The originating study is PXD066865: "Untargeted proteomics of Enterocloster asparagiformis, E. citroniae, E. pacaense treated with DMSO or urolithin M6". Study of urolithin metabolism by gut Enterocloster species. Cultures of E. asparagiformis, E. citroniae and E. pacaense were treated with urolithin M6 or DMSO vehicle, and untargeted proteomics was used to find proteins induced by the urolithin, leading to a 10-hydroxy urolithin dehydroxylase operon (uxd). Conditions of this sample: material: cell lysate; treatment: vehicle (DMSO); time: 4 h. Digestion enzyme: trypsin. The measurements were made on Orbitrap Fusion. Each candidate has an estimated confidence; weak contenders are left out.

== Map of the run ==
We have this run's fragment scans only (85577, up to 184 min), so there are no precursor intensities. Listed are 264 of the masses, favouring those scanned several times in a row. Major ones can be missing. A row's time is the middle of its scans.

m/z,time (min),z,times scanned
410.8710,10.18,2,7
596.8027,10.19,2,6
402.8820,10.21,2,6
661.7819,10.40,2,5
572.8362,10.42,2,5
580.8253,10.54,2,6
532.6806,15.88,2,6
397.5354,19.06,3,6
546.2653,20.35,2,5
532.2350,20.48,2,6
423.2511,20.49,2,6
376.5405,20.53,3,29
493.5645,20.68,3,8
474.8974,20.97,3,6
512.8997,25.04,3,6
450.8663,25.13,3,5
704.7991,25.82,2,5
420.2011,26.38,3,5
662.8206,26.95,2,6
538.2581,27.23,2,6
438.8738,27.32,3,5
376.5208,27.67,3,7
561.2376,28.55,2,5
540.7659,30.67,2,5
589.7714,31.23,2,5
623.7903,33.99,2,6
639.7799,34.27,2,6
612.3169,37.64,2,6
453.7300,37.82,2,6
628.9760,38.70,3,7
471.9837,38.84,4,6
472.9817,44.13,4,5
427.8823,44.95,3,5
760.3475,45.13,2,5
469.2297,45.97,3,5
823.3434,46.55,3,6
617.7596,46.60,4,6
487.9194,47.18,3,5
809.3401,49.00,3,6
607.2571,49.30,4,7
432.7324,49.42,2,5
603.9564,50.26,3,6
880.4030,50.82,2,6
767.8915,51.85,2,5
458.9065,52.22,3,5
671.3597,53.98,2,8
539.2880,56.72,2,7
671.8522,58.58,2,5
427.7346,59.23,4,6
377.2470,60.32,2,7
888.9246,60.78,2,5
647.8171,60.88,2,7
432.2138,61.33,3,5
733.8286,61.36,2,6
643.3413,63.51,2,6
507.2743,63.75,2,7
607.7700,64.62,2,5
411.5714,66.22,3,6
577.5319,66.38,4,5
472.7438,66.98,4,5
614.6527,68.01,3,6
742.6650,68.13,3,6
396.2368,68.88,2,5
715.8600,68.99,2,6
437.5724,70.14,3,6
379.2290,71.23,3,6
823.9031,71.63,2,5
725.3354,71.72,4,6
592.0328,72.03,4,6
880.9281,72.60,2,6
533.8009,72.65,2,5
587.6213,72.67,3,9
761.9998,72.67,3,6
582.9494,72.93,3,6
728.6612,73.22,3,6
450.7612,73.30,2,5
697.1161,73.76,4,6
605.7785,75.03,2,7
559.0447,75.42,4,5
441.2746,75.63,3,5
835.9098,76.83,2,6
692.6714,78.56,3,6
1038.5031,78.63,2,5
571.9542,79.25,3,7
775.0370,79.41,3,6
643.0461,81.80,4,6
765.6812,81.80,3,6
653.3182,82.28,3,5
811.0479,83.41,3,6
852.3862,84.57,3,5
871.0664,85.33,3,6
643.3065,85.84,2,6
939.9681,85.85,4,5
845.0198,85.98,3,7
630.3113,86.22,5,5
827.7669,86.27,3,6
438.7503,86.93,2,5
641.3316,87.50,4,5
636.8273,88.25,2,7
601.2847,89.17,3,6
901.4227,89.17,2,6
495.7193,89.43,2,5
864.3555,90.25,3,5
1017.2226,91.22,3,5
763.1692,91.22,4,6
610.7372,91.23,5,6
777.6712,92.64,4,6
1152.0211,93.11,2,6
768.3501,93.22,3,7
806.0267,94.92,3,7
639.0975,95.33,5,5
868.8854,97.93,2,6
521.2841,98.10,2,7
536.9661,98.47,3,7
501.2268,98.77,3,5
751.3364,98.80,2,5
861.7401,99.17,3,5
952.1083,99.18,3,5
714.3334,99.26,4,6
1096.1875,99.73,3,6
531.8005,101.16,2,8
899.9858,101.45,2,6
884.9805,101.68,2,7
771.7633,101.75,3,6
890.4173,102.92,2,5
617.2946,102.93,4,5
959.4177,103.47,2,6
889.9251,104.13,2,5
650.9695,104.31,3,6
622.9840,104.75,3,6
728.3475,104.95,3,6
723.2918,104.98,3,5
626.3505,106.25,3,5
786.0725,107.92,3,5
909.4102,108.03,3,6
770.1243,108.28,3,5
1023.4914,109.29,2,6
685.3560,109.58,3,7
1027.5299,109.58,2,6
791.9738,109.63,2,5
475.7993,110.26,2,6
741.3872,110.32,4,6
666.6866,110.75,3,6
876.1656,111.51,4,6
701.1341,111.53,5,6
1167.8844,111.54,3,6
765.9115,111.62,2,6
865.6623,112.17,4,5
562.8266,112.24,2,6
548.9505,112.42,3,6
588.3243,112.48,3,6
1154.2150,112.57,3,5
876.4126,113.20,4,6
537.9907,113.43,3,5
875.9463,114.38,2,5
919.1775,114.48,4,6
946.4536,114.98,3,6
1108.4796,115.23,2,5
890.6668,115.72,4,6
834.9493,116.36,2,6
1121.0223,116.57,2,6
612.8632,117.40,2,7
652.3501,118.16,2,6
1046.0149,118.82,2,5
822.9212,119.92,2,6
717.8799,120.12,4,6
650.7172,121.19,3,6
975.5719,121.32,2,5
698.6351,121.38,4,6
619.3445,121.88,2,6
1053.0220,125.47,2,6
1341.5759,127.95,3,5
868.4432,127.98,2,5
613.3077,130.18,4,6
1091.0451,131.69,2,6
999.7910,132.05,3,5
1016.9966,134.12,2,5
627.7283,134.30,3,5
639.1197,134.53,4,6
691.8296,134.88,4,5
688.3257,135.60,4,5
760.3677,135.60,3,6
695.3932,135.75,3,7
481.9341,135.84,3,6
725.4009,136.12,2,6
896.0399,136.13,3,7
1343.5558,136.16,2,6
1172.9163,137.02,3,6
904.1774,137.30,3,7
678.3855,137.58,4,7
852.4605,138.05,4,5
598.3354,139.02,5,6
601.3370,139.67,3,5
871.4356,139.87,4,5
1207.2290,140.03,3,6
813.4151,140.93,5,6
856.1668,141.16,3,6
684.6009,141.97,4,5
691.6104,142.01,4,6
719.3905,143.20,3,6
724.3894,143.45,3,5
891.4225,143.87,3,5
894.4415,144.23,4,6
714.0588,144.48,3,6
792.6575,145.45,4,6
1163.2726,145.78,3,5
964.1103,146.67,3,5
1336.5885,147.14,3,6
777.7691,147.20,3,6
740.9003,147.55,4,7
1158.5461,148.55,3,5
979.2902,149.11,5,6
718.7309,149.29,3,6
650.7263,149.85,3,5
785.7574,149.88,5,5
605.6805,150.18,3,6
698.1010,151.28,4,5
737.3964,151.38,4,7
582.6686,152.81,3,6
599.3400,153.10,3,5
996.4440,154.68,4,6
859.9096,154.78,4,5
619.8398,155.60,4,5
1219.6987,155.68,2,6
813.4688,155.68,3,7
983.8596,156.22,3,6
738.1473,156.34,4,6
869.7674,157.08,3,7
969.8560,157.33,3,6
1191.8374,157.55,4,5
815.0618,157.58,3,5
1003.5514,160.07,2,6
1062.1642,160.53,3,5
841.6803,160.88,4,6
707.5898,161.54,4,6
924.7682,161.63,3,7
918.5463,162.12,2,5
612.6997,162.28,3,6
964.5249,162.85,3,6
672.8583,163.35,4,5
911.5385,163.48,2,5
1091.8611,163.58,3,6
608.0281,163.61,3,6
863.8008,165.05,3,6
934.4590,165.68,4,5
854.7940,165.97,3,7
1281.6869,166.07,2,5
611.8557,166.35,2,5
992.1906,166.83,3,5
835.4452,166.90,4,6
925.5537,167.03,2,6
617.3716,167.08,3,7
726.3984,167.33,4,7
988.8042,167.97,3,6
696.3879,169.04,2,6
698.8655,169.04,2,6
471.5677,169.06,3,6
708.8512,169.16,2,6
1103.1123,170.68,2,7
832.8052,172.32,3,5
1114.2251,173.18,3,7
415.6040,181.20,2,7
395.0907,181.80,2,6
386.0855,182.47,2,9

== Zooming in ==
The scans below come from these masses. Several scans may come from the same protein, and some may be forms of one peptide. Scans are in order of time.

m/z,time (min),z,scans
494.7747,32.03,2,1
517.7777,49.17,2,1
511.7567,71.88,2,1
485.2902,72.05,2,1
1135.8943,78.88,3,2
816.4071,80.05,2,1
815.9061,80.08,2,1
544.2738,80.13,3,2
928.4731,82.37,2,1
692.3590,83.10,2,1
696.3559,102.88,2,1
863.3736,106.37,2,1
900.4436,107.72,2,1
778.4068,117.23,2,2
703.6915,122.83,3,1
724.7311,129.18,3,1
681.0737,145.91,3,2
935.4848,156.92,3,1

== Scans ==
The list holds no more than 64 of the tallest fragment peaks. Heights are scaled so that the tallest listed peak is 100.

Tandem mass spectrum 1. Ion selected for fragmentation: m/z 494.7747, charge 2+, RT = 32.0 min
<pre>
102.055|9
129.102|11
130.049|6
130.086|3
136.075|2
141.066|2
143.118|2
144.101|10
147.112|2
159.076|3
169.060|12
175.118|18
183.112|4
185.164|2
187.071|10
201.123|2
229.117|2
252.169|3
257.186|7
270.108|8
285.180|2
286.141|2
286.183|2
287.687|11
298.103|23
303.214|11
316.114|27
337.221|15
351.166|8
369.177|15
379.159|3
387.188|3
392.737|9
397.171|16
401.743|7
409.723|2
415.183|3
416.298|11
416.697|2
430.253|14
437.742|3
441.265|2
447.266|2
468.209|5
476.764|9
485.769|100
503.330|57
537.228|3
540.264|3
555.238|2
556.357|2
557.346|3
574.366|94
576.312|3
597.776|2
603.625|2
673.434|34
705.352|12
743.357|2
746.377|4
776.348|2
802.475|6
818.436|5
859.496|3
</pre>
Marked peaks: 102.055 a1, 159.076 a2, 169.060 b2-H2O, 175.118 y1, 183.112 internal SI-H2O, 187.071 b2, 201.123 internal SI, 229.117 internal EV, 252.169 y4^2, 286.141 internal GEV, 287.687 y5^2, 298.103 b3-H2O, 303.214 y2, 316.114 b3, 337.221 y6^2, 387.188 a4, 392.737 y7-H2O^2, 397.171 b4-H2O, 401.743 y7^2, 415.183 b4, 416.298 y3, 430.253 y8^2, 468.209 b5-H2O, 485.769 prec-H2O^2, 503.330 y4, 555.238 b6-H2O, 556.357 y5-H2O, 557.346 y5-NH3, 574.366 y5, 673.434 y6, 802.475 y7, 859.496 y8
Proposed peptides:
1) EGEVASIKR | near certain, 99%
From: Ferrous iron transport protein A (ABID13_003076, A0A3E2VNA4, Enterocloster citroniae)

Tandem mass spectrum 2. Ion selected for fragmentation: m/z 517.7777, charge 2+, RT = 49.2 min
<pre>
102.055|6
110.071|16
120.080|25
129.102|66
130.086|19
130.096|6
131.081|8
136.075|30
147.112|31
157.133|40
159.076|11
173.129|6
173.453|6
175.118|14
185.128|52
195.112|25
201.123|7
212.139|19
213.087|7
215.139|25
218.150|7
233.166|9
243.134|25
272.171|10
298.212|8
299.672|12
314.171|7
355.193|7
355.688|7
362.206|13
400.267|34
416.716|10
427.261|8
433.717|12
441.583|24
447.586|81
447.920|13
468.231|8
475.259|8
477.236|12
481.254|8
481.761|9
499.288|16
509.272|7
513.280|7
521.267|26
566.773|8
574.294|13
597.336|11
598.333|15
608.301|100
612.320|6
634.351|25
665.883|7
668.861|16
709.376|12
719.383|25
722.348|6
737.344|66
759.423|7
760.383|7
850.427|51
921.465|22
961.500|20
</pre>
Marked peaks: 102.055 imm(E), 157.133 a2, 175.118 y1, 185.128 b2, 298.212 b3, 314.171 internal ALE, 416.716 y8-H2O^2, 427.261 b4, 521.267 y5, 608.301 y6, 737.344 y7, 850.427 y8, 921.465 y9
Proposed peptides:
1) LALESGSTTR | near certain, 99%
From: Allantoate deiminase (ABID13_000278, A0A3E2VET0, Enterocloster citroniae)

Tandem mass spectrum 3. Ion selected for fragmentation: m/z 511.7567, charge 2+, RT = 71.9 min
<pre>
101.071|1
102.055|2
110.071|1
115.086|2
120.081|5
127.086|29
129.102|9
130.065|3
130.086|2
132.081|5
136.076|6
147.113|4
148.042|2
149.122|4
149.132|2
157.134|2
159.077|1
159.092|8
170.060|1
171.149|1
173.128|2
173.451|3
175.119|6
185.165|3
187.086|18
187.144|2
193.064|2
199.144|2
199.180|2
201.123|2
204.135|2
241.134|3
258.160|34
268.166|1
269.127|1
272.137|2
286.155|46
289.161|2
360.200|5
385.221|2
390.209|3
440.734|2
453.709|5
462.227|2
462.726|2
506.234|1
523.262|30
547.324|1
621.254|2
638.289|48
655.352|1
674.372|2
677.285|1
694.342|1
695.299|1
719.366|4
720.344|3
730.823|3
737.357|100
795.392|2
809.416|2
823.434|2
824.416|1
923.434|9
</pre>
Marked peaks: 136.076 imm(Y), 159.092 imm(W), 175.119 y1, 258.160 a2, 272.137 y2-NH3, 286.155 b2, 289.161 y2, 360.200 y3, 385.221 b3, 453.709 y7-NH3^2, 462.227 y7^2, 506.234 y4-NH3, 523.262 y4, 638.289 y5, 737.357 y6, 923.434 y7
Proposed peptides:
1) VWVDYANR | near certain, 99%
From: LL-diaminopimelate aminotransferase (dapL, A0A3E2VQF8, Enterocloster citroniae)

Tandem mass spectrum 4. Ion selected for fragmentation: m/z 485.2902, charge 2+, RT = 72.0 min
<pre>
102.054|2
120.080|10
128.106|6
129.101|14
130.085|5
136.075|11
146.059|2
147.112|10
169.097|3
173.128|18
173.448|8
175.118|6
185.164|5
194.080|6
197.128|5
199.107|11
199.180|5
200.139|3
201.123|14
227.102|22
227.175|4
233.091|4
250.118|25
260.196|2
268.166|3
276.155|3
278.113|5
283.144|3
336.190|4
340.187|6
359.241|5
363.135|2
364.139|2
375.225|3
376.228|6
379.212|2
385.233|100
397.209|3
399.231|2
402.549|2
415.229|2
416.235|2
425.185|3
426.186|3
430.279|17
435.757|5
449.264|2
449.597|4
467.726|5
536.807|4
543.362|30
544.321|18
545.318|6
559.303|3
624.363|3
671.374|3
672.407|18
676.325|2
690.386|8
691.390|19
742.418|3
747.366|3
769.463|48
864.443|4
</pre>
Marked peaks: 102.054 imm(E), 173.128 a2, 175.118 y1, 199.107 internal TP, 201.123 b2, 227.102 internal PE, 340.187 internal PEI, 359.241 y3, 376.228 y7-H2O^2, 385.233 y7^2, 430.279 y4, 435.757 y8^2, 543.362 y5, 672.407 y6, 769.463 y7
Proposed peptides:
1) VTPEIAAIR | near certain, 99%
From: Glutamate synthase domain protein (CLOSTASPAR_04697, C0D601, [Clostridium] asparagiforme)

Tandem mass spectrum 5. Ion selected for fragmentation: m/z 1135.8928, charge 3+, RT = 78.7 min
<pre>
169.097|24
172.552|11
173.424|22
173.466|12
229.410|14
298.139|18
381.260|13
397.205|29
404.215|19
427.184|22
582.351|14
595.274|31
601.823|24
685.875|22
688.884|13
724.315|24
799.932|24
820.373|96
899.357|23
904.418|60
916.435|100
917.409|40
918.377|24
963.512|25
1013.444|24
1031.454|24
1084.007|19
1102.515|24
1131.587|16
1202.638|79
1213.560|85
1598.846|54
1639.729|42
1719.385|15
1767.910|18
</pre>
Marked peaks: 169.097 internal PA, 298.139 internal EPA, 397.205 internal PAVE, 404.215 y4, 427.184 internal PAEE, 595.274 internal PAPAEE, 601.823 b12^2, 685.875 b14^2, 799.932 b16^2, 820.373 y16^2, 904.418 y18^2, 916.435 y9, 963.512 b9, 1102.515 y22^2, 1131.587 b11, 1202.638 b12, 1213.560 y12, 1598.846 b16, 1639.729 y16
Proposed peptides:
1) KPLPEETPAPAAPAVEPAPAEEPAEPDQTAGAEK | very likely, 90%
From: Uncharacterized protein (CLOSTASPAR_01753, C0CXM8, [Clostridium] asparagiforme)

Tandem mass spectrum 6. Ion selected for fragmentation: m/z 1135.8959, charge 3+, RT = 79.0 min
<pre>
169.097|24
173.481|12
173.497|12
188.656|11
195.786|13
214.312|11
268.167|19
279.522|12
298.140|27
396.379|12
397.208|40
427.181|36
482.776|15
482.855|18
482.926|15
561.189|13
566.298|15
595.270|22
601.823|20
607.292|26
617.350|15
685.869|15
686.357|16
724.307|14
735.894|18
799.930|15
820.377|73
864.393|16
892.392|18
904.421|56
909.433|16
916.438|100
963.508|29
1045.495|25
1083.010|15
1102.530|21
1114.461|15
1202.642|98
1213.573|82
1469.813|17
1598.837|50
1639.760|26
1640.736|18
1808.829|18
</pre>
Same precursor as scan 5 and at about the same time. Recurring here: that scan's b16, b16^2, y9, y12, y16, y16^2, y18^2 and y22^2.
Marked peaks: 169.097 internal PA, 268.167 internal PAV, 298.140 internal EPA, 397.208 internal PAVE, 427.181 internal PAEE, 566.298 b11^2, 595.270 internal PAPAEE, 601.823 b12^2, 607.292 y12^2, 685.869 b14^2, 686.357 y7-H2O, 799.930 b16^2, 820.377 y16^2, 904.421 y18^2, 916.438 y9, 963.508 b9, 1045.495 y10, 1102.530 y22^2, 1202.642 b12, 1213.573 y12, 1469.813 b15, 1598.837 b16, 1639.760 y16
Proposed peptides:
1) KPLPEETPAPAAPAVEPAPAEEPAEPDQTAGAEK | very likely, 90%
From: Uncharacterized protein (CLOSTASPAR_01753, C0CXM8, [Clostridium] asparagiforme)

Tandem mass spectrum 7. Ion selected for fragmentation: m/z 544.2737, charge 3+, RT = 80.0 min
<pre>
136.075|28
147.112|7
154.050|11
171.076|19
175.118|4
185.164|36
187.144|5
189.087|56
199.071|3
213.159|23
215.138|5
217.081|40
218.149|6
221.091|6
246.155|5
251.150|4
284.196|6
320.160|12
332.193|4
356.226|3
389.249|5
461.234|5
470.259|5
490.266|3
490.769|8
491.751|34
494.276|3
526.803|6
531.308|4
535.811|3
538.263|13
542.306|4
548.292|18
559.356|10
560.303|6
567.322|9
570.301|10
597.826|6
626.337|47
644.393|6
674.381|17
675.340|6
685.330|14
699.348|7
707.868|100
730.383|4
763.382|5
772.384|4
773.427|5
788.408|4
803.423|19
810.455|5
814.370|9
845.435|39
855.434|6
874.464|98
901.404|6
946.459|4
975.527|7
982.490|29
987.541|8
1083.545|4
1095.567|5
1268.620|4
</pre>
Marked peaks: 136.075 imm(Y), 147.112 y1, 185.164 internal VI-CO, 189.087 a2, 199.071 b2-H2O, 213.159 internal VI, 217.081 b2, 218.149 y2, 221.091 internal YG, 251.150 internal IH, 320.160 internal YGV, 332.193 y3, 461.234 y4, 491.751 y9^2, 548.292 y10^2, 560.303 y5, 597.826 y11^2, 626.337 y12^2, 699.348 y13-NH3^2, 707.868 y13^2, 763.382 y14-H2O^2, 772.384 y14^2, 788.408 y7, 845.435 y8, 982.490 y9, 1095.567 y10
Proposed peptides:
1) SEYGVIHGLDVENAK | near certain, 99%
From: DUF3887 domain-containing protein (CLOSTASPAR_05438, C0D840, [Clostridium] asparagiforme)

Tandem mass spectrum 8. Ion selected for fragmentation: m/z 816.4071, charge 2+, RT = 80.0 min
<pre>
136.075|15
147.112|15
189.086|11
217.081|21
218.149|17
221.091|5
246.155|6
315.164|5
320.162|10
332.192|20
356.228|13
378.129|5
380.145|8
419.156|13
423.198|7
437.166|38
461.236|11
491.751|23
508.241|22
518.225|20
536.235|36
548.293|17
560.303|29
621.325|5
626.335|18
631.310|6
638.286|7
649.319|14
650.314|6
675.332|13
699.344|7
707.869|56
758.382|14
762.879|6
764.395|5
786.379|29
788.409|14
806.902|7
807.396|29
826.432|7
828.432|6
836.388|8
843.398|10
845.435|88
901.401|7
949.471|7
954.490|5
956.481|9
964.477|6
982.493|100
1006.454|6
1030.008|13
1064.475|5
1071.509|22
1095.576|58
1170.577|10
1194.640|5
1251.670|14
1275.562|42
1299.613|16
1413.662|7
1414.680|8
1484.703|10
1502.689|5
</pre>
Marked peaks: 136.075 imm(Y), 147.112 y1, 189.086 a2, 217.081 b2, 218.149 y2, 221.091 internal YG, 315.164 y3-NH3, 320.162 internal YGV, 332.192 y3, 380.145 b3, 419.156 b4-H2O, 423.198 internal HGLD, 437.166 b4, 461.236 y4, 491.751 y9^2, 508.241 a5, 518.225 b5-H2O, 536.235 b5, 548.293 y10^2, 560.303 y5, 621.325 a6, 626.335 y12^2, 631.310 b6-H2O, 649.319 b6, 650.314 b12^2, 675.332 y6, 707.869 y13^2, 758.382 a7, 786.379 b7, 788.409 y7, 806.902 prec-H2O^2, 807.396 prec-NH3^2, 843.398 b8, 845.435 y8, 956.481 b9, 964.477 y9-H2O, 982.493 y9, 1071.509 b10, 1095.576 y10, 1170.577 b11, 1194.640 y11, 1251.670 y12, 1299.613 b12, 1413.662 b13, 1484.703 b14
Proposed peptides:
1) SEYGVIHGLDVENAK isolated at M+1 | near certain, 99%
From: DUF3887 domain-containing protein (CLOSTASPAR_05438, C0D840, [Clostridium] asparagiforme)

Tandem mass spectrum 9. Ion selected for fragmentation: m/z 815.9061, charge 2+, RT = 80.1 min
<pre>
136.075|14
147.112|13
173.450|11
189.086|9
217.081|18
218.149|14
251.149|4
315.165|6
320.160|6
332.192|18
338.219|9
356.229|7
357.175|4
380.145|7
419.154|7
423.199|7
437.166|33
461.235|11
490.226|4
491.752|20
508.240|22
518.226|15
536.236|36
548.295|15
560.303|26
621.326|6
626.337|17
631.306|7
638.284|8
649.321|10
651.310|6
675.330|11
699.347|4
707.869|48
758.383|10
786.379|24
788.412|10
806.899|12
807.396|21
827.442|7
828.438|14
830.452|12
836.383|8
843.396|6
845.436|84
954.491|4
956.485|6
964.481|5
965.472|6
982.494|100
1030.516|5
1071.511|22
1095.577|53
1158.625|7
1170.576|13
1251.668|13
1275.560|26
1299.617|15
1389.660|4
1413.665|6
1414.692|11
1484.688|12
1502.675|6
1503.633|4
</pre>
The same neutral mass as scan 7, at another charge and at about the same time. Shared peaks include scan 7's y7, y8, y9, y9^2, y10, y10^2, y12^2 and y13^2.
Marked peaks: 136.075 imm(Y), 147.112 y1, 189.086 a2, 217.081 b2, 218.149 y2, 251.149 internal IH, 315.165 y3-NH3, 320.160 internal YGV, 332.192 y3, 380.145 b3, 419.154 b4-H2O, 423.199 internal HGLD, 437.166 b4, 461.235 y4, 491.752 y9^2, 508.240 a5, 518.226 b5-H2O, 536.236 b5, 548.295 y10^2, 560.303 y5, 621.326 a6, 626.337 y12^2, 631.306 b6-H2O, 649.321 b6, 675.330 y6, 707.869 y13^2, 758.383 a7, 786.379 b7, 788.412 y7, 806.899 prec-H2O^2, 807.396 prec-NH3^2, 843.396 b8, 845.436 y8, 956.485 b9, 964.481 y9-H2O, 965.472 y9-NH3, 982.494 y9, 1071.511 b10, 1095.577 y10, 1170.576 b11, 1251.668 y12, 1299.617 b12, 1413.665 b13, 1484.688 b14
Proposed peptides:
1) SEYGVIHGLDVENAK | near certain, 99%
From: DUF3887 domain-containing protein (CLOSTASPAR_05438, C0D840, [Clostridium] asparagiforme)

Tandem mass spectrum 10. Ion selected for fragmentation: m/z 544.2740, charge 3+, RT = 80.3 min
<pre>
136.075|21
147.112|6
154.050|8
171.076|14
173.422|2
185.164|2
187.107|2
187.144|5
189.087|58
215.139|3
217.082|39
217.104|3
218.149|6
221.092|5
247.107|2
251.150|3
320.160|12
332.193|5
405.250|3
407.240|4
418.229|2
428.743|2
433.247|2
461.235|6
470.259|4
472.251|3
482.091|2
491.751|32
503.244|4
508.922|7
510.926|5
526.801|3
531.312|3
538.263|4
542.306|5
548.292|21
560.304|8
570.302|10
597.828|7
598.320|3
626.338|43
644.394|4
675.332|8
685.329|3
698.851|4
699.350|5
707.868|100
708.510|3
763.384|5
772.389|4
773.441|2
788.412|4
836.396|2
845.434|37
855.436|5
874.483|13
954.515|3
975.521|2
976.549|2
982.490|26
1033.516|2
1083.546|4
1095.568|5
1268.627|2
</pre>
The same precursor as scan 7 and at about the same time. Recurring here: that scan's y9, y9^2, y10, y10^2, y11^2, y12^2, y13^2 and y14^2.
Marked peaks: 136.075 imm(Y), 147.112 y1, 189.087 a2, 217.082 b2, 218.149 y2, 221.092 internal YG, 251.150 internal IH, 320.160 internal YGV, 332.193 y3, 407.240 internal GVIH, 433.247 internal YGVI, 461.235 y4, 472.251 y13^3, 491.751 y9^2, 538.263 prec-H2O^3, 548.292 y10^2, 560.304 y5, 597.828 y11^2, 626.338 y12^2, 675.332 y6, 699.350 y13-NH3^2, 707.868 y13^2, 763.384 y14-H2O^2, 772.389 y14^2, 788.412 y7, 845.434 y8, 982.490 y9, 1095.568 y10
Proposed peptides:
1) SEYGVIHGLDVENAK | near certain, 99%
From: DUF3887 domain-containing protein (CLOSTASPAR_05438, C0D840, [Clostridium] asparagiforme)

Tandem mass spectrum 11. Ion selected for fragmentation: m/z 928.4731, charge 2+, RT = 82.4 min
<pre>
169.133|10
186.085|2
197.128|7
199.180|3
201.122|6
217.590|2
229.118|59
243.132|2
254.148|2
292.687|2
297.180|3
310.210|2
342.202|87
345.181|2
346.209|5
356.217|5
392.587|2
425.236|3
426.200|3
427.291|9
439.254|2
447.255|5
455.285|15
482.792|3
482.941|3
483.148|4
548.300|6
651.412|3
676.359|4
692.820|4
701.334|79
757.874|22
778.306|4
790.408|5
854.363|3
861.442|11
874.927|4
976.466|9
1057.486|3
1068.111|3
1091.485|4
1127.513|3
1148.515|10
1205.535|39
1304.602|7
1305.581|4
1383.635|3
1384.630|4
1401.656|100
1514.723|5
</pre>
Marked peaks: 169.133 internal PV-CO, 197.128 internal PV, 201.122 a2, 229.118 b2, 243.132 internal EI, 254.148 internal PVG, 310.210 internal LPV, 342.202 b3, 346.209 y3, 356.217 internal EIL, 426.200 internal PVGGD, 427.291 a4, 447.255 y4, 455.285 b4, 548.300 y5, 651.412 b6, 676.359 y6, 692.820 y14-NH3^2, 701.334 y14^2, 757.874 y15^2, 790.408 y7, 861.442 y8, 976.466 y9, 1091.485 y10, 1148.515 y11, 1205.535 y12, 1304.602 y13, 1383.635 y14-H2O, 1384.630 y14-NH3, 1401.656 y14
Proposed peptides:
1) VEILPVGGDDANQTTAQK | near certain, 99%
From: DUF3887 domain-containing protein (CLOSTASPAR_05438, C0D840, [Clostridium] asparagiforme)

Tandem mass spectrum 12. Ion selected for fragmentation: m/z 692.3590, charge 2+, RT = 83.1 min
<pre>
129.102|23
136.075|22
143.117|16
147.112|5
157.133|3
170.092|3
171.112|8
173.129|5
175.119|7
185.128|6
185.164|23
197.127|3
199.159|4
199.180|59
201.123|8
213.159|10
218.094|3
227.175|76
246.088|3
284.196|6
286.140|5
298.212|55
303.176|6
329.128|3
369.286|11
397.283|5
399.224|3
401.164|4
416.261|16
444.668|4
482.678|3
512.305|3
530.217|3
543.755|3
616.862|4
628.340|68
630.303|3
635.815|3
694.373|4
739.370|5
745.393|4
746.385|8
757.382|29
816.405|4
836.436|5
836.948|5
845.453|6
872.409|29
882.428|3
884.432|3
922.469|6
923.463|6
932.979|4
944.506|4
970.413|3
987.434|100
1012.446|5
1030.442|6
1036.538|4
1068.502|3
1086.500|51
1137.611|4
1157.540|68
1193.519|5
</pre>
Marked peaks: 143.117 internal AV-CO, 157.133 internal LA-CO, 171.112 internal AV, 175.119 y1, 185.128 internal LA, 199.180 a2, 227.175 b2, 284.196 internal LAV, 286.140 internal AVD, 298.212 b3, 303.176 y2, 369.286 a4, 397.283 b4, 399.224 internal LAVD, 401.164 internal AVDD, 416.261 y3, 512.305 b5, 543.755 y9^2, 628.340 y5, 635.815 y11^2, 739.370 y6-H2O, 757.382 y6, 872.409 y7, 970.413 y8-NH3, 987.434 y8, 1068.502 y9-H2O, 1086.500 y9, 1157.540 y10
Proposed peptides:
1) LLAVDDEPDIQR | near certain, 99%
From: Stage 0 sporulation protein A homolog (CLOSTASPAR_06011, C0D9R1, [Clostridium] asparagiforme)

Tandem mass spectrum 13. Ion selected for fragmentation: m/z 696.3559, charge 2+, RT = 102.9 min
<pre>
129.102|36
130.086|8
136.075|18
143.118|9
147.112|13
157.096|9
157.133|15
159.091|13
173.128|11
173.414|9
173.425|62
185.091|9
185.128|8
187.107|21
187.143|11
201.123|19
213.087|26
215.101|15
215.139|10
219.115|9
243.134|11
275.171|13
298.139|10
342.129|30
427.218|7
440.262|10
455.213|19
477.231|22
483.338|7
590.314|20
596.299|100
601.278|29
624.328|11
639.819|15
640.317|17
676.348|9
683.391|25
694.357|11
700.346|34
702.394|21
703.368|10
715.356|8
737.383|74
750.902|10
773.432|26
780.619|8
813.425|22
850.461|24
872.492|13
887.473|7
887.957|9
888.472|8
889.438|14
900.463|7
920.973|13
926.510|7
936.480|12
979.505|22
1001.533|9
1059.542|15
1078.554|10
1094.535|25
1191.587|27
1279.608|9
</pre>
Marked peaks: 129.102 y1-H2O, 130.086 y1-NH3, 147.112 y1, 173.128 a2, 201.123 b2, 275.171 y3, 342.129 internal PDE, 455.213 internal PDEI, 477.231 y5, 590.314 y6, 596.299 y11^2, 639.819 y12^2, 640.317 y12^2+i, 737.383 y7, 850.461 y8, 979.505 y9, 1094.535 y10, 1191.587 y11
Proposed peptides:
1) ISPDEIFISDGAK | near certain, 99%
From: LL-diaminopimelate aminotransferase (dapL, A0A3E2VQF8, Enterocloster citroniae)

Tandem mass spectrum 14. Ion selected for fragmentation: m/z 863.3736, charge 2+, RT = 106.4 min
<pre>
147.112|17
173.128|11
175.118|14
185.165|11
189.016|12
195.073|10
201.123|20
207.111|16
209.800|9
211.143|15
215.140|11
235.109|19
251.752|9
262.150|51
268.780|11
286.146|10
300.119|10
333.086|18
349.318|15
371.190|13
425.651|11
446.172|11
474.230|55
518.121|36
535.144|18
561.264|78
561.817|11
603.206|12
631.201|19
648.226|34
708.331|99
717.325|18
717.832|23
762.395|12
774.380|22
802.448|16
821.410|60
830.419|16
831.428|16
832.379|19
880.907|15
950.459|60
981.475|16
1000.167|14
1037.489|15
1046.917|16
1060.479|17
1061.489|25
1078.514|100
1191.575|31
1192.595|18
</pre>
Marked peaks: 175.118 y1, 207.111 internal FS-CO, 235.109 internal FS, 262.150 y2, 300.119 internal SPD, 333.086 internal C[+58.0055]GN, 371.190 internal IQE, 446.172 internal C[+58.0055]GNI, 474.230 y4, 518.121 b5-NH3, 535.144 b5, 561.264 y5, 631.201 b6-NH3, 648.226 b6, 708.331 y6, 821.410 y7, 950.459 y8, 1061.489 y9-NH3, 1078.514 y9
Proposed peptides:
1) SDC[+58.0055]GNIQEIFSPDSR | very likely, 90%
From: LL-diaminopimelate aminotransferase (dapL, A0A3E2VQF8, Enterocloster citroniae)

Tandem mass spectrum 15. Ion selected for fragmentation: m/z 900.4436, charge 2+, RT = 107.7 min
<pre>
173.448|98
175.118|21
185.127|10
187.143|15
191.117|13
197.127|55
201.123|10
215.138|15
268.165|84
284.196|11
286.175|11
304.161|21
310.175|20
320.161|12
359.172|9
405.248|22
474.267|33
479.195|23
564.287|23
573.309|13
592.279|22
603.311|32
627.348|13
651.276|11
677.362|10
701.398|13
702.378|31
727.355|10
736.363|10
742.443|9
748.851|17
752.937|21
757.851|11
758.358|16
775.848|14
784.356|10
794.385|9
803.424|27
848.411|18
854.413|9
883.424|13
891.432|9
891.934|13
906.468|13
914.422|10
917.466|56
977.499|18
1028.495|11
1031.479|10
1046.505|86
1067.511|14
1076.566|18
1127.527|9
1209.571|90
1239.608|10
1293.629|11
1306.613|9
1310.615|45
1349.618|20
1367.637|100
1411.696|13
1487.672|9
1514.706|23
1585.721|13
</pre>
Marked peaks: 175.118 y1, 187.143 a2, 197.127 b2-H2O, 201.123 internal TV, 215.138 b2, 268.165 b3-H2O, 286.175 b3, 304.161 y2, 320.161 internal TAF, 474.267 y4, 573.309 b6-H2O, 603.311 y5, 702.378 y6, 736.363 b7-H2O, 748.851 y13-H2O^2, 757.851 y13^2, 758.358 y13^2+i, 803.424 y7, 883.424 b8, 891.432 prec-H2O^2, 891.934 prec-NH3^2, 917.466 y8, 1028.495 y9-H2O, 1046.505 y9, 1209.571 y10, 1310.615 y11, 1349.618 y12-H2O, 1367.637 y12, 1514.706 y13, 1585.721 y14
Proposed peptides:
1) LTAFGTYENTVEAVER | near certain, 99%
From: LL-diaminopimelate aminotransferase (dapL, A0A3E2VQF8, Enterocloster citroniae)

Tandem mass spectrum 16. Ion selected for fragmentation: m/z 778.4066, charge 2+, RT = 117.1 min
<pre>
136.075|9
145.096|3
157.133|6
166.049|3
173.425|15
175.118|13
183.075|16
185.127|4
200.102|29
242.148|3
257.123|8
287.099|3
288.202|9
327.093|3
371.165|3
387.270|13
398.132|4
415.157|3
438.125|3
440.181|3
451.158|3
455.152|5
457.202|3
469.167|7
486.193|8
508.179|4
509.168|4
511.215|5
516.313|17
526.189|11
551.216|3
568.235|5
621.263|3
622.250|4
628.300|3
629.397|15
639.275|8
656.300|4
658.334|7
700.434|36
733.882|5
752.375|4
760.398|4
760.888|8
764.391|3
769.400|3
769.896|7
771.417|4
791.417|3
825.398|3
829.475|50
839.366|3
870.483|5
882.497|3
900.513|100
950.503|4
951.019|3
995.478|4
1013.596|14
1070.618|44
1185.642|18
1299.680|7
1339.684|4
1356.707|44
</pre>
Marked peaks: 157.133 internal LA-CO, 175.118 y1, 183.075 b2-NH3, 185.127 internal LA, 200.102 b2, 242.148 internal GLA, 257.123 b3, 287.099 internal GND, 288.202 y2, 371.165 b4, 387.270 y3, 415.157 internal QGND, 469.167 b5-NH3, 486.193 b5, 516.313 y4, 526.189 b6-NH3, 628.300 a7, 629.397 y5, 639.275 b7-NH3, 656.300 b7, 700.434 y6, 733.882 y14-H2O^2, 769.400 prec-H2O^2, 769.896 prec-NH3^2, 829.475 y7, 882.497 y8-H2O, 900.513 y8, 1013.596 y9, 1070.618 y10, 1185.642 y11, 1299.680 y12, 1339.684 y13-NH3, 1356.707 y13
Proposed peptides:
1) AQGNDGLAEALEVIR | near certain, 99%
From: DUF3887 domain-containing protein (CLOSTASPAR_05438, C0D840, [Clostridium] asparagiforme)

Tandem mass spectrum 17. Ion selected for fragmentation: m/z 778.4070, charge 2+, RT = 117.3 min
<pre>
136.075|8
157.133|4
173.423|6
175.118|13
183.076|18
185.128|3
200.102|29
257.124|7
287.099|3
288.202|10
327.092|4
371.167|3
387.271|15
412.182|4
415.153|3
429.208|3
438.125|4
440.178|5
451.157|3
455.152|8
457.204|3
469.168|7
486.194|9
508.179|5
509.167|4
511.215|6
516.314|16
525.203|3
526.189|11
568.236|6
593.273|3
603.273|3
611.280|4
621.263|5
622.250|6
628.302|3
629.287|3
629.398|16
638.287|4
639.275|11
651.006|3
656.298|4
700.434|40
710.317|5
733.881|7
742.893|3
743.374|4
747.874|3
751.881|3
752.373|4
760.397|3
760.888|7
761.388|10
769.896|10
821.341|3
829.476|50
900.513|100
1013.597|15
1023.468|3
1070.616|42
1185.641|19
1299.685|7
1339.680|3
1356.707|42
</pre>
The same precursor as scan 16 and at about the same time. Recurring here: that scan's y6, y7, y8, y9, y10, y11, y12 and y13.
Marked peaks: 157.133 internal LA-CO, 175.118 y1, 183.076 b2-NH3, 185.128 internal LA, 200.102 b2, 257.124 b3, 287.099 internal GND, 288.202 y2, 371.167 b4, 387.271 y3, 415.153 internal QGND, 469.168 b5-NH3, 486.194 b5, 516.314 y4, 525.203 b6-H2O, 526.189 b6-NH3, 628.302 a7, 629.398 y5, 638.287 b7-H2O, 639.275 b7-NH3, 656.298 b7, 700.434 y6, 733.881 y14-H2O^2, 742.893 y14^2, 769.896 prec-NH3^2, 829.476 y7, 900.513 y8, 1013.597 y9, 1023.468 b11-NH3, 1070.616 y10, 1185.641 y11, 1299.685 y12, 1339.680 y13-NH3, 1356.707 y13
Proposed peptides:
1) AQGNDGLAEALEVIR | near certain, 99%
From: DUF3887 domain-containing protein (CLOSTASPAR_05438, C0D840, [Clostridium] asparagiforme)

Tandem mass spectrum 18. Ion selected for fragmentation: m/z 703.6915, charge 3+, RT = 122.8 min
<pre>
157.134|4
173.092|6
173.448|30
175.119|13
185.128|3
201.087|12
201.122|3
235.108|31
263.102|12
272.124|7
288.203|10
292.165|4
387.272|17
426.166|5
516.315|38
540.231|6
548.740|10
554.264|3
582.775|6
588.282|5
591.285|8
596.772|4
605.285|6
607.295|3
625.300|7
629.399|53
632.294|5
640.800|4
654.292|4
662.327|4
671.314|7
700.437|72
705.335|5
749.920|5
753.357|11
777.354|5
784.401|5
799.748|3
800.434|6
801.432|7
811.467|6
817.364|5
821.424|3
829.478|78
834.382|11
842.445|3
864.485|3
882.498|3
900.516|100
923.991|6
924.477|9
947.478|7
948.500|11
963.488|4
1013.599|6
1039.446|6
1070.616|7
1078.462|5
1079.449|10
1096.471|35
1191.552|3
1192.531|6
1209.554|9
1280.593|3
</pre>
Against scan 17, this peptide measures about 553.25 Da heavier. Shared peaks include scan 17's y3, y4, y5, y6, y7, y8, y9 and y10. Shifted by that mass: that scan's b2 to 753.357 (b6 here), b5 to 1039.446 (b9 here), b7 to 1209.554 (b11 here).
Marked peaks: 157.134 internal LA-CO, 173.092 internal AE-CO, 175.119 y1, 185.128 internal LA, 201.087 internal AE, 235.108 a2, 263.102 b2, 272.124 internal AEA, 288.203 y2, 292.165 internal YK, 387.272 y3, 426.166 b3, 516.315 y4, 540.231 b10-NH3^2, 548.740 b10^2, 554.264 b4, 596.772 b11-NH3^2, 605.285 b11^2, 625.300 b5, 629.399 y5, 640.800 b12^2, 700.437 y6, 753.357 b6, 811.467 y7-H2O, 829.478 y7, 882.498 y8-H2O, 900.516 y8, 923.991 y17^2, 1013.599 y9, 1039.446 b9, 1070.616 y10, 1078.462 b10-H2O, 1079.449 b10-NH3, 1096.471 b10, 1191.552 b11-H2O, 1192.531 b11-NH3, 1209.554 b11, 1280.593 b12
Proposed peptides:
1) DFYKAQGNDGLAEALEVIR | near certain, 99%
From: DUF3887 domain-containing protein (CLOSTASPAR_05438, C0D840, [Clostridium] asparagiforme)

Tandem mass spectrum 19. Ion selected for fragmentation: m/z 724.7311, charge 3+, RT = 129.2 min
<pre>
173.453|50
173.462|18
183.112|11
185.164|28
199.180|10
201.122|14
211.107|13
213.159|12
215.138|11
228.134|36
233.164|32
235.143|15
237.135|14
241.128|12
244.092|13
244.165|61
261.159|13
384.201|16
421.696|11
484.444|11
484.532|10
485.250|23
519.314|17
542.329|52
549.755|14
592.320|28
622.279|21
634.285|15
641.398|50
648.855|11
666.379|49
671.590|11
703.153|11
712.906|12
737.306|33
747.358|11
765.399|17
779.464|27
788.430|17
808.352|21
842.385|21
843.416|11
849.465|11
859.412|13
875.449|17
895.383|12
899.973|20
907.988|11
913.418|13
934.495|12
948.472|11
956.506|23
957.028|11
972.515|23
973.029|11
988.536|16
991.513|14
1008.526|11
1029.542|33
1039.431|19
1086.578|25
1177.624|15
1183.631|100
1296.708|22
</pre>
Marked peaks: 201.122 y2-NH3, 211.107 b2-NH3, 228.134 b2, 519.314 y5, 592.320 y11^2, 634.285 b5, 648.855 y12^2, 666.379 y6, 712.906 y13^2, 747.358 b6, 779.464 y7, 875.449 b7, 907.988 y16^2, 972.515 y17^2, 988.536 b8, 1029.542 y9, 1086.578 y10, 1183.631 y11, 1296.708 y12
Proposed peptides:
1) INENYLKLPGSYLFSTIAK isolated at M+1 | near certain, 99%
From: LL-diaminopimelate aminotransferase (dapL, A0A3E2VQF8, Enterocloster citroniae)

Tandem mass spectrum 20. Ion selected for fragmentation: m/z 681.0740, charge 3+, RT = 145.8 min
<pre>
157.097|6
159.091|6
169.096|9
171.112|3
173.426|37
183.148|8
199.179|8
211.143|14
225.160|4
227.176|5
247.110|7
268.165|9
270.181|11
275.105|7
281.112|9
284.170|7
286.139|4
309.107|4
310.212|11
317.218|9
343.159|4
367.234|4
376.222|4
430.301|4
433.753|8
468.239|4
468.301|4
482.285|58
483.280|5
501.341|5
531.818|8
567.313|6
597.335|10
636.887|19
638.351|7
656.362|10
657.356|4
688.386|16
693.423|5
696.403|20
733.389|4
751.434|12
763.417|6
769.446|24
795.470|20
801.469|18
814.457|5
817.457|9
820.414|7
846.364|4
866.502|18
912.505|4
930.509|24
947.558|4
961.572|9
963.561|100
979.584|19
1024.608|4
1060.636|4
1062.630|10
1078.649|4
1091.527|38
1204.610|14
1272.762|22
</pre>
Marked peaks: 169.096 internal PA, 171.112 b2, 183.148 internal LP-CO, 211.143 internal LP, 268.165 internal VPA, 270.181 internal AVV, 284.170 y2, 286.139 internal IGD, 310.212 internal PIV, 343.159 internal GIGD, 367.234 internal VPAV, 433.753 y8^2, 482.285 y9^2, 531.818 y10^2, 567.313 internal PAVVEA, 597.335 y5, 636.887 y12^2, 638.351 b7-H2O, 656.362 b7, 693.423 y13^2, 696.403 y6, 751.434 b8-H2O, 769.446 b8, 795.470 y7, 866.502 b9, 961.572 b10-H2O, 963.561 y9, 979.584 b10, 1060.636 b11-H2O, 1062.630 y10, 1078.649 b11, 1272.762 y12
Proposed peptides:
1) LGIGDVTLPIVPAVVEAIHK | near certain, 99%
From: LL-diaminopimelate aminotransferase (dapL, A0A3E2VQF8, Enterocloster citroniae)

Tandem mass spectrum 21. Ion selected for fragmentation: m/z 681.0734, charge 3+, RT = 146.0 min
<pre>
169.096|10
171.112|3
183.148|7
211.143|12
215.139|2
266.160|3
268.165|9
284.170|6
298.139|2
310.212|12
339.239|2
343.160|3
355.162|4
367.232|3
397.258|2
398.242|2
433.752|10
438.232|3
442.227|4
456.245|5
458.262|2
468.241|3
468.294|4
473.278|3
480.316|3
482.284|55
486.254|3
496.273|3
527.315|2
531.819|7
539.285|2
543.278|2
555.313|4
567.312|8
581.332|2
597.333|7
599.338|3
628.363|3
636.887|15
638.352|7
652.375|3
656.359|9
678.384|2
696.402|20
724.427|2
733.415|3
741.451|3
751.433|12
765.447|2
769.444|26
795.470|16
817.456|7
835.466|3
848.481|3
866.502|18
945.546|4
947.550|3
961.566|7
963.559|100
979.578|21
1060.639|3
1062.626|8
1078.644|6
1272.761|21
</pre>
The same precursor as scan 20 and at about the same time. The peaks in common include scan 20's y7, y8^2, y9, y9^2, y10, y10^2, y12 and y12^2.
Marked peaks: 169.096 internal PA, 171.112 b2, 183.148 internal LP-CO, 211.143 internal LP, 215.139 internal TL, 266.160 y2-H2O, 268.165 internal VPA, 284.170 y2, 310.212 internal PIV, 343.160 internal GIGD, 367.232 internal VPAV, 397.258 y3, 398.242 y7^2, 433.752 y8^2, 438.232 b5-H2O, 456.245 b5, 468.294 y4, 473.278 y9-H2O^2, 482.284 y9^2, 496.273 internal PAVVE, 527.315 a6, 531.819 y10^2, 555.313 b6, 567.312 internal PAVVEA, 597.333 y5, 628.363 a7, 636.887 y12^2, 638.352 b7-H2O, 656.359 b7, 678.384 y6-H2O, 696.402 y6, 741.451 a8, 751.433 b8-H2O, 769.444 b8, 795.470 y7, 848.481 b9-H2O, 866.502 b9, 945.546 y9-H2O, 961.566 b10-H2O, 963.559 y9, 979.578 b10, 1060.639 b11-H2O, 1062.626 y10, 1078.644 b11, 1272.761 y12
Proposed peptides:
1) LGIGDVTLPIVPAVVEAIHK | near certain, 99%
From: LL-diaminopimelate aminotransferase (dapL, A0A3E2VQF8, Enterocloster citroniae)

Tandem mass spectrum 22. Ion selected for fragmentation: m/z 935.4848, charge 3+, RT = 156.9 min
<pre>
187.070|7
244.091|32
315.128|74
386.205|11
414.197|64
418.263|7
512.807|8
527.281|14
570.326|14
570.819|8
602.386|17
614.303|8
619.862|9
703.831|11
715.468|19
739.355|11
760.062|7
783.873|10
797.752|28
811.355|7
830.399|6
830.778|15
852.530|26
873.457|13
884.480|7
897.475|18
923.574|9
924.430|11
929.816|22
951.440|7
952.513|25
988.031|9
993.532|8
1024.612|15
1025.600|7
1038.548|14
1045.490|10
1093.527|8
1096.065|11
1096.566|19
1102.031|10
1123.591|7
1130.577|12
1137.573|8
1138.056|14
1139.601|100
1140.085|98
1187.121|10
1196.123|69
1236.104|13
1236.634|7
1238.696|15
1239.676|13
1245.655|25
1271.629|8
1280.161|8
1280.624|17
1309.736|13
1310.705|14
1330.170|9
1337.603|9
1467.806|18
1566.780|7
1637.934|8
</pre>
Marked peaks: 187.070 b2, 244.091 b3, 315.128 b4, 386.205 a5, 414.197 b5, 418.263 y4, 512.807 y10^2, 527.281 b6, 570.326 y11^2, 602.386 y6, 614.303 b7, 619.862 y12^2, 703.831 b15-H2O^2, 715.468 y7, 739.355 b16-H2O^2, 783.873 b17^2, 830.399 b9, 852.530 y8, 873.457 y27^3, 923.574 y9, 929.816 prec-NH3^3, 952.513 y19^2, 988.031 y20^2, 1024.612 y10, 1038.548 y21^2, 1045.490 b22^2, 1096.065 y22^2, 1096.566 y22^2+i, 1102.031 b23^2, 1130.577 y23-H2O^2, 1137.573 b24^2, 1139.601 y23^2, 1187.121 y24-H2O^2, 1196.123 y24^2, 1236.634 y25-H2O^2, 1238.696 y12, 1245.655 y25^2, 1280.161 b27^2, 1309.736 y13, 1467.806 y15, 1637.934 y17
Proposed peptides:
1) DAGAVISDTAHEAVSAAVDTAHIALTAVK | near certain, 99%
From: Uncharacterized protein (CLOSTASPAR_01753, C0CXM8, [Clostridium] asparagiforme)

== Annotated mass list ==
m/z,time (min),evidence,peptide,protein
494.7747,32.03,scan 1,EGEVASIKR,Ferrous iron transport protein A (A0A3E2VNA4)
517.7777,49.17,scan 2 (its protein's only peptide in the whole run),LALESGSTTR,Allantoate deiminase (A0A3E2VET0) (rests on one peptide)
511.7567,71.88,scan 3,VWVDYANR,dapL
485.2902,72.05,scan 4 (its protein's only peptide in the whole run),VTPEIAAIR,Glutamate synthase domain protein (C0D601) (rests on one peptide)
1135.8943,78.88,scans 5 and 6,KPLPEETPAPAAPAVEPAPAEEPAEPDQTAGAEK,Uncharacterized protein (C0CXM8)
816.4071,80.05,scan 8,SEYGVIHGLDVENAK isolated at M+1,DUF3887 domain-containing protein (C0D840)
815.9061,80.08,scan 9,SEYGVIHGLDVENAK,DUF3887 domain-containing protein (C0D840)
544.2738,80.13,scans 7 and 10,SEYGVIHGLDVENAK,DUF3887 domain-containing protein (C0D840)
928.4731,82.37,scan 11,VEILPVGGDDANQTTAQK,DUF3887 domain-containing protein (C0D840)
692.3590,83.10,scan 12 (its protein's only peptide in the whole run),LLAVDDEPDIQR,Stage 0 sporulation protein A homolog (C0D9R1) (rests on one peptide)
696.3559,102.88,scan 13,ISPDEIFISDGAK,dapL
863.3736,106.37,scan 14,SDC[+58.0055]GNIQEIFSPDSR,dapL
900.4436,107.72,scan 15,LTAFGTYENTVEAVER,dapL
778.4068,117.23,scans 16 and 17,AQGNDGLAEALEVIR,DUF3887 domain-containing protein (C0D840)
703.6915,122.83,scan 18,DFYKAQGNDGLAEALEVIR,DUF3887 domain-containing protein (C0D840)
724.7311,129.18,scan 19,INENYLKLPGSYLFSTIAK isolated at M+1,dapL
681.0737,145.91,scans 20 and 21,LGIGDVTLPIVPAVVEAIHK,dapL
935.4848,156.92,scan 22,DAGAVISDTAHEAVSAAVDTAHIALTAVK,Uncharacterized protein (C0CXM8)

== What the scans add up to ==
- Scans 3, 13, 14, 15, 19, 20 and 21: 6 peptides of LL-diaminopimelate aminotransferase (dapL, A0A3E2VQF8, Enterocloster citroniae). These scans cover residues 4-22, 39-58, 97-124, 201-208 and 385-400 of its 406 residues.
- Scans 5, 6 and 22: 2 peptides of Uncharacterized protein (CLOSTASPAR_01753, C0CXM8, [Clostridium] asparagiforme). These scans cover residues 95-123 and 174-207 of its 215 residues.
- Scans 7, 8, 9, 10, 11, 16, 17 and 18: 4 peptides of DUF3887 domain-containing protein (CLOSTASPAR_05438, C0D840, [Clostridium] asparagiforme). These scans cover residues 71-89, 93-107 and 144-161 of its 215 residues.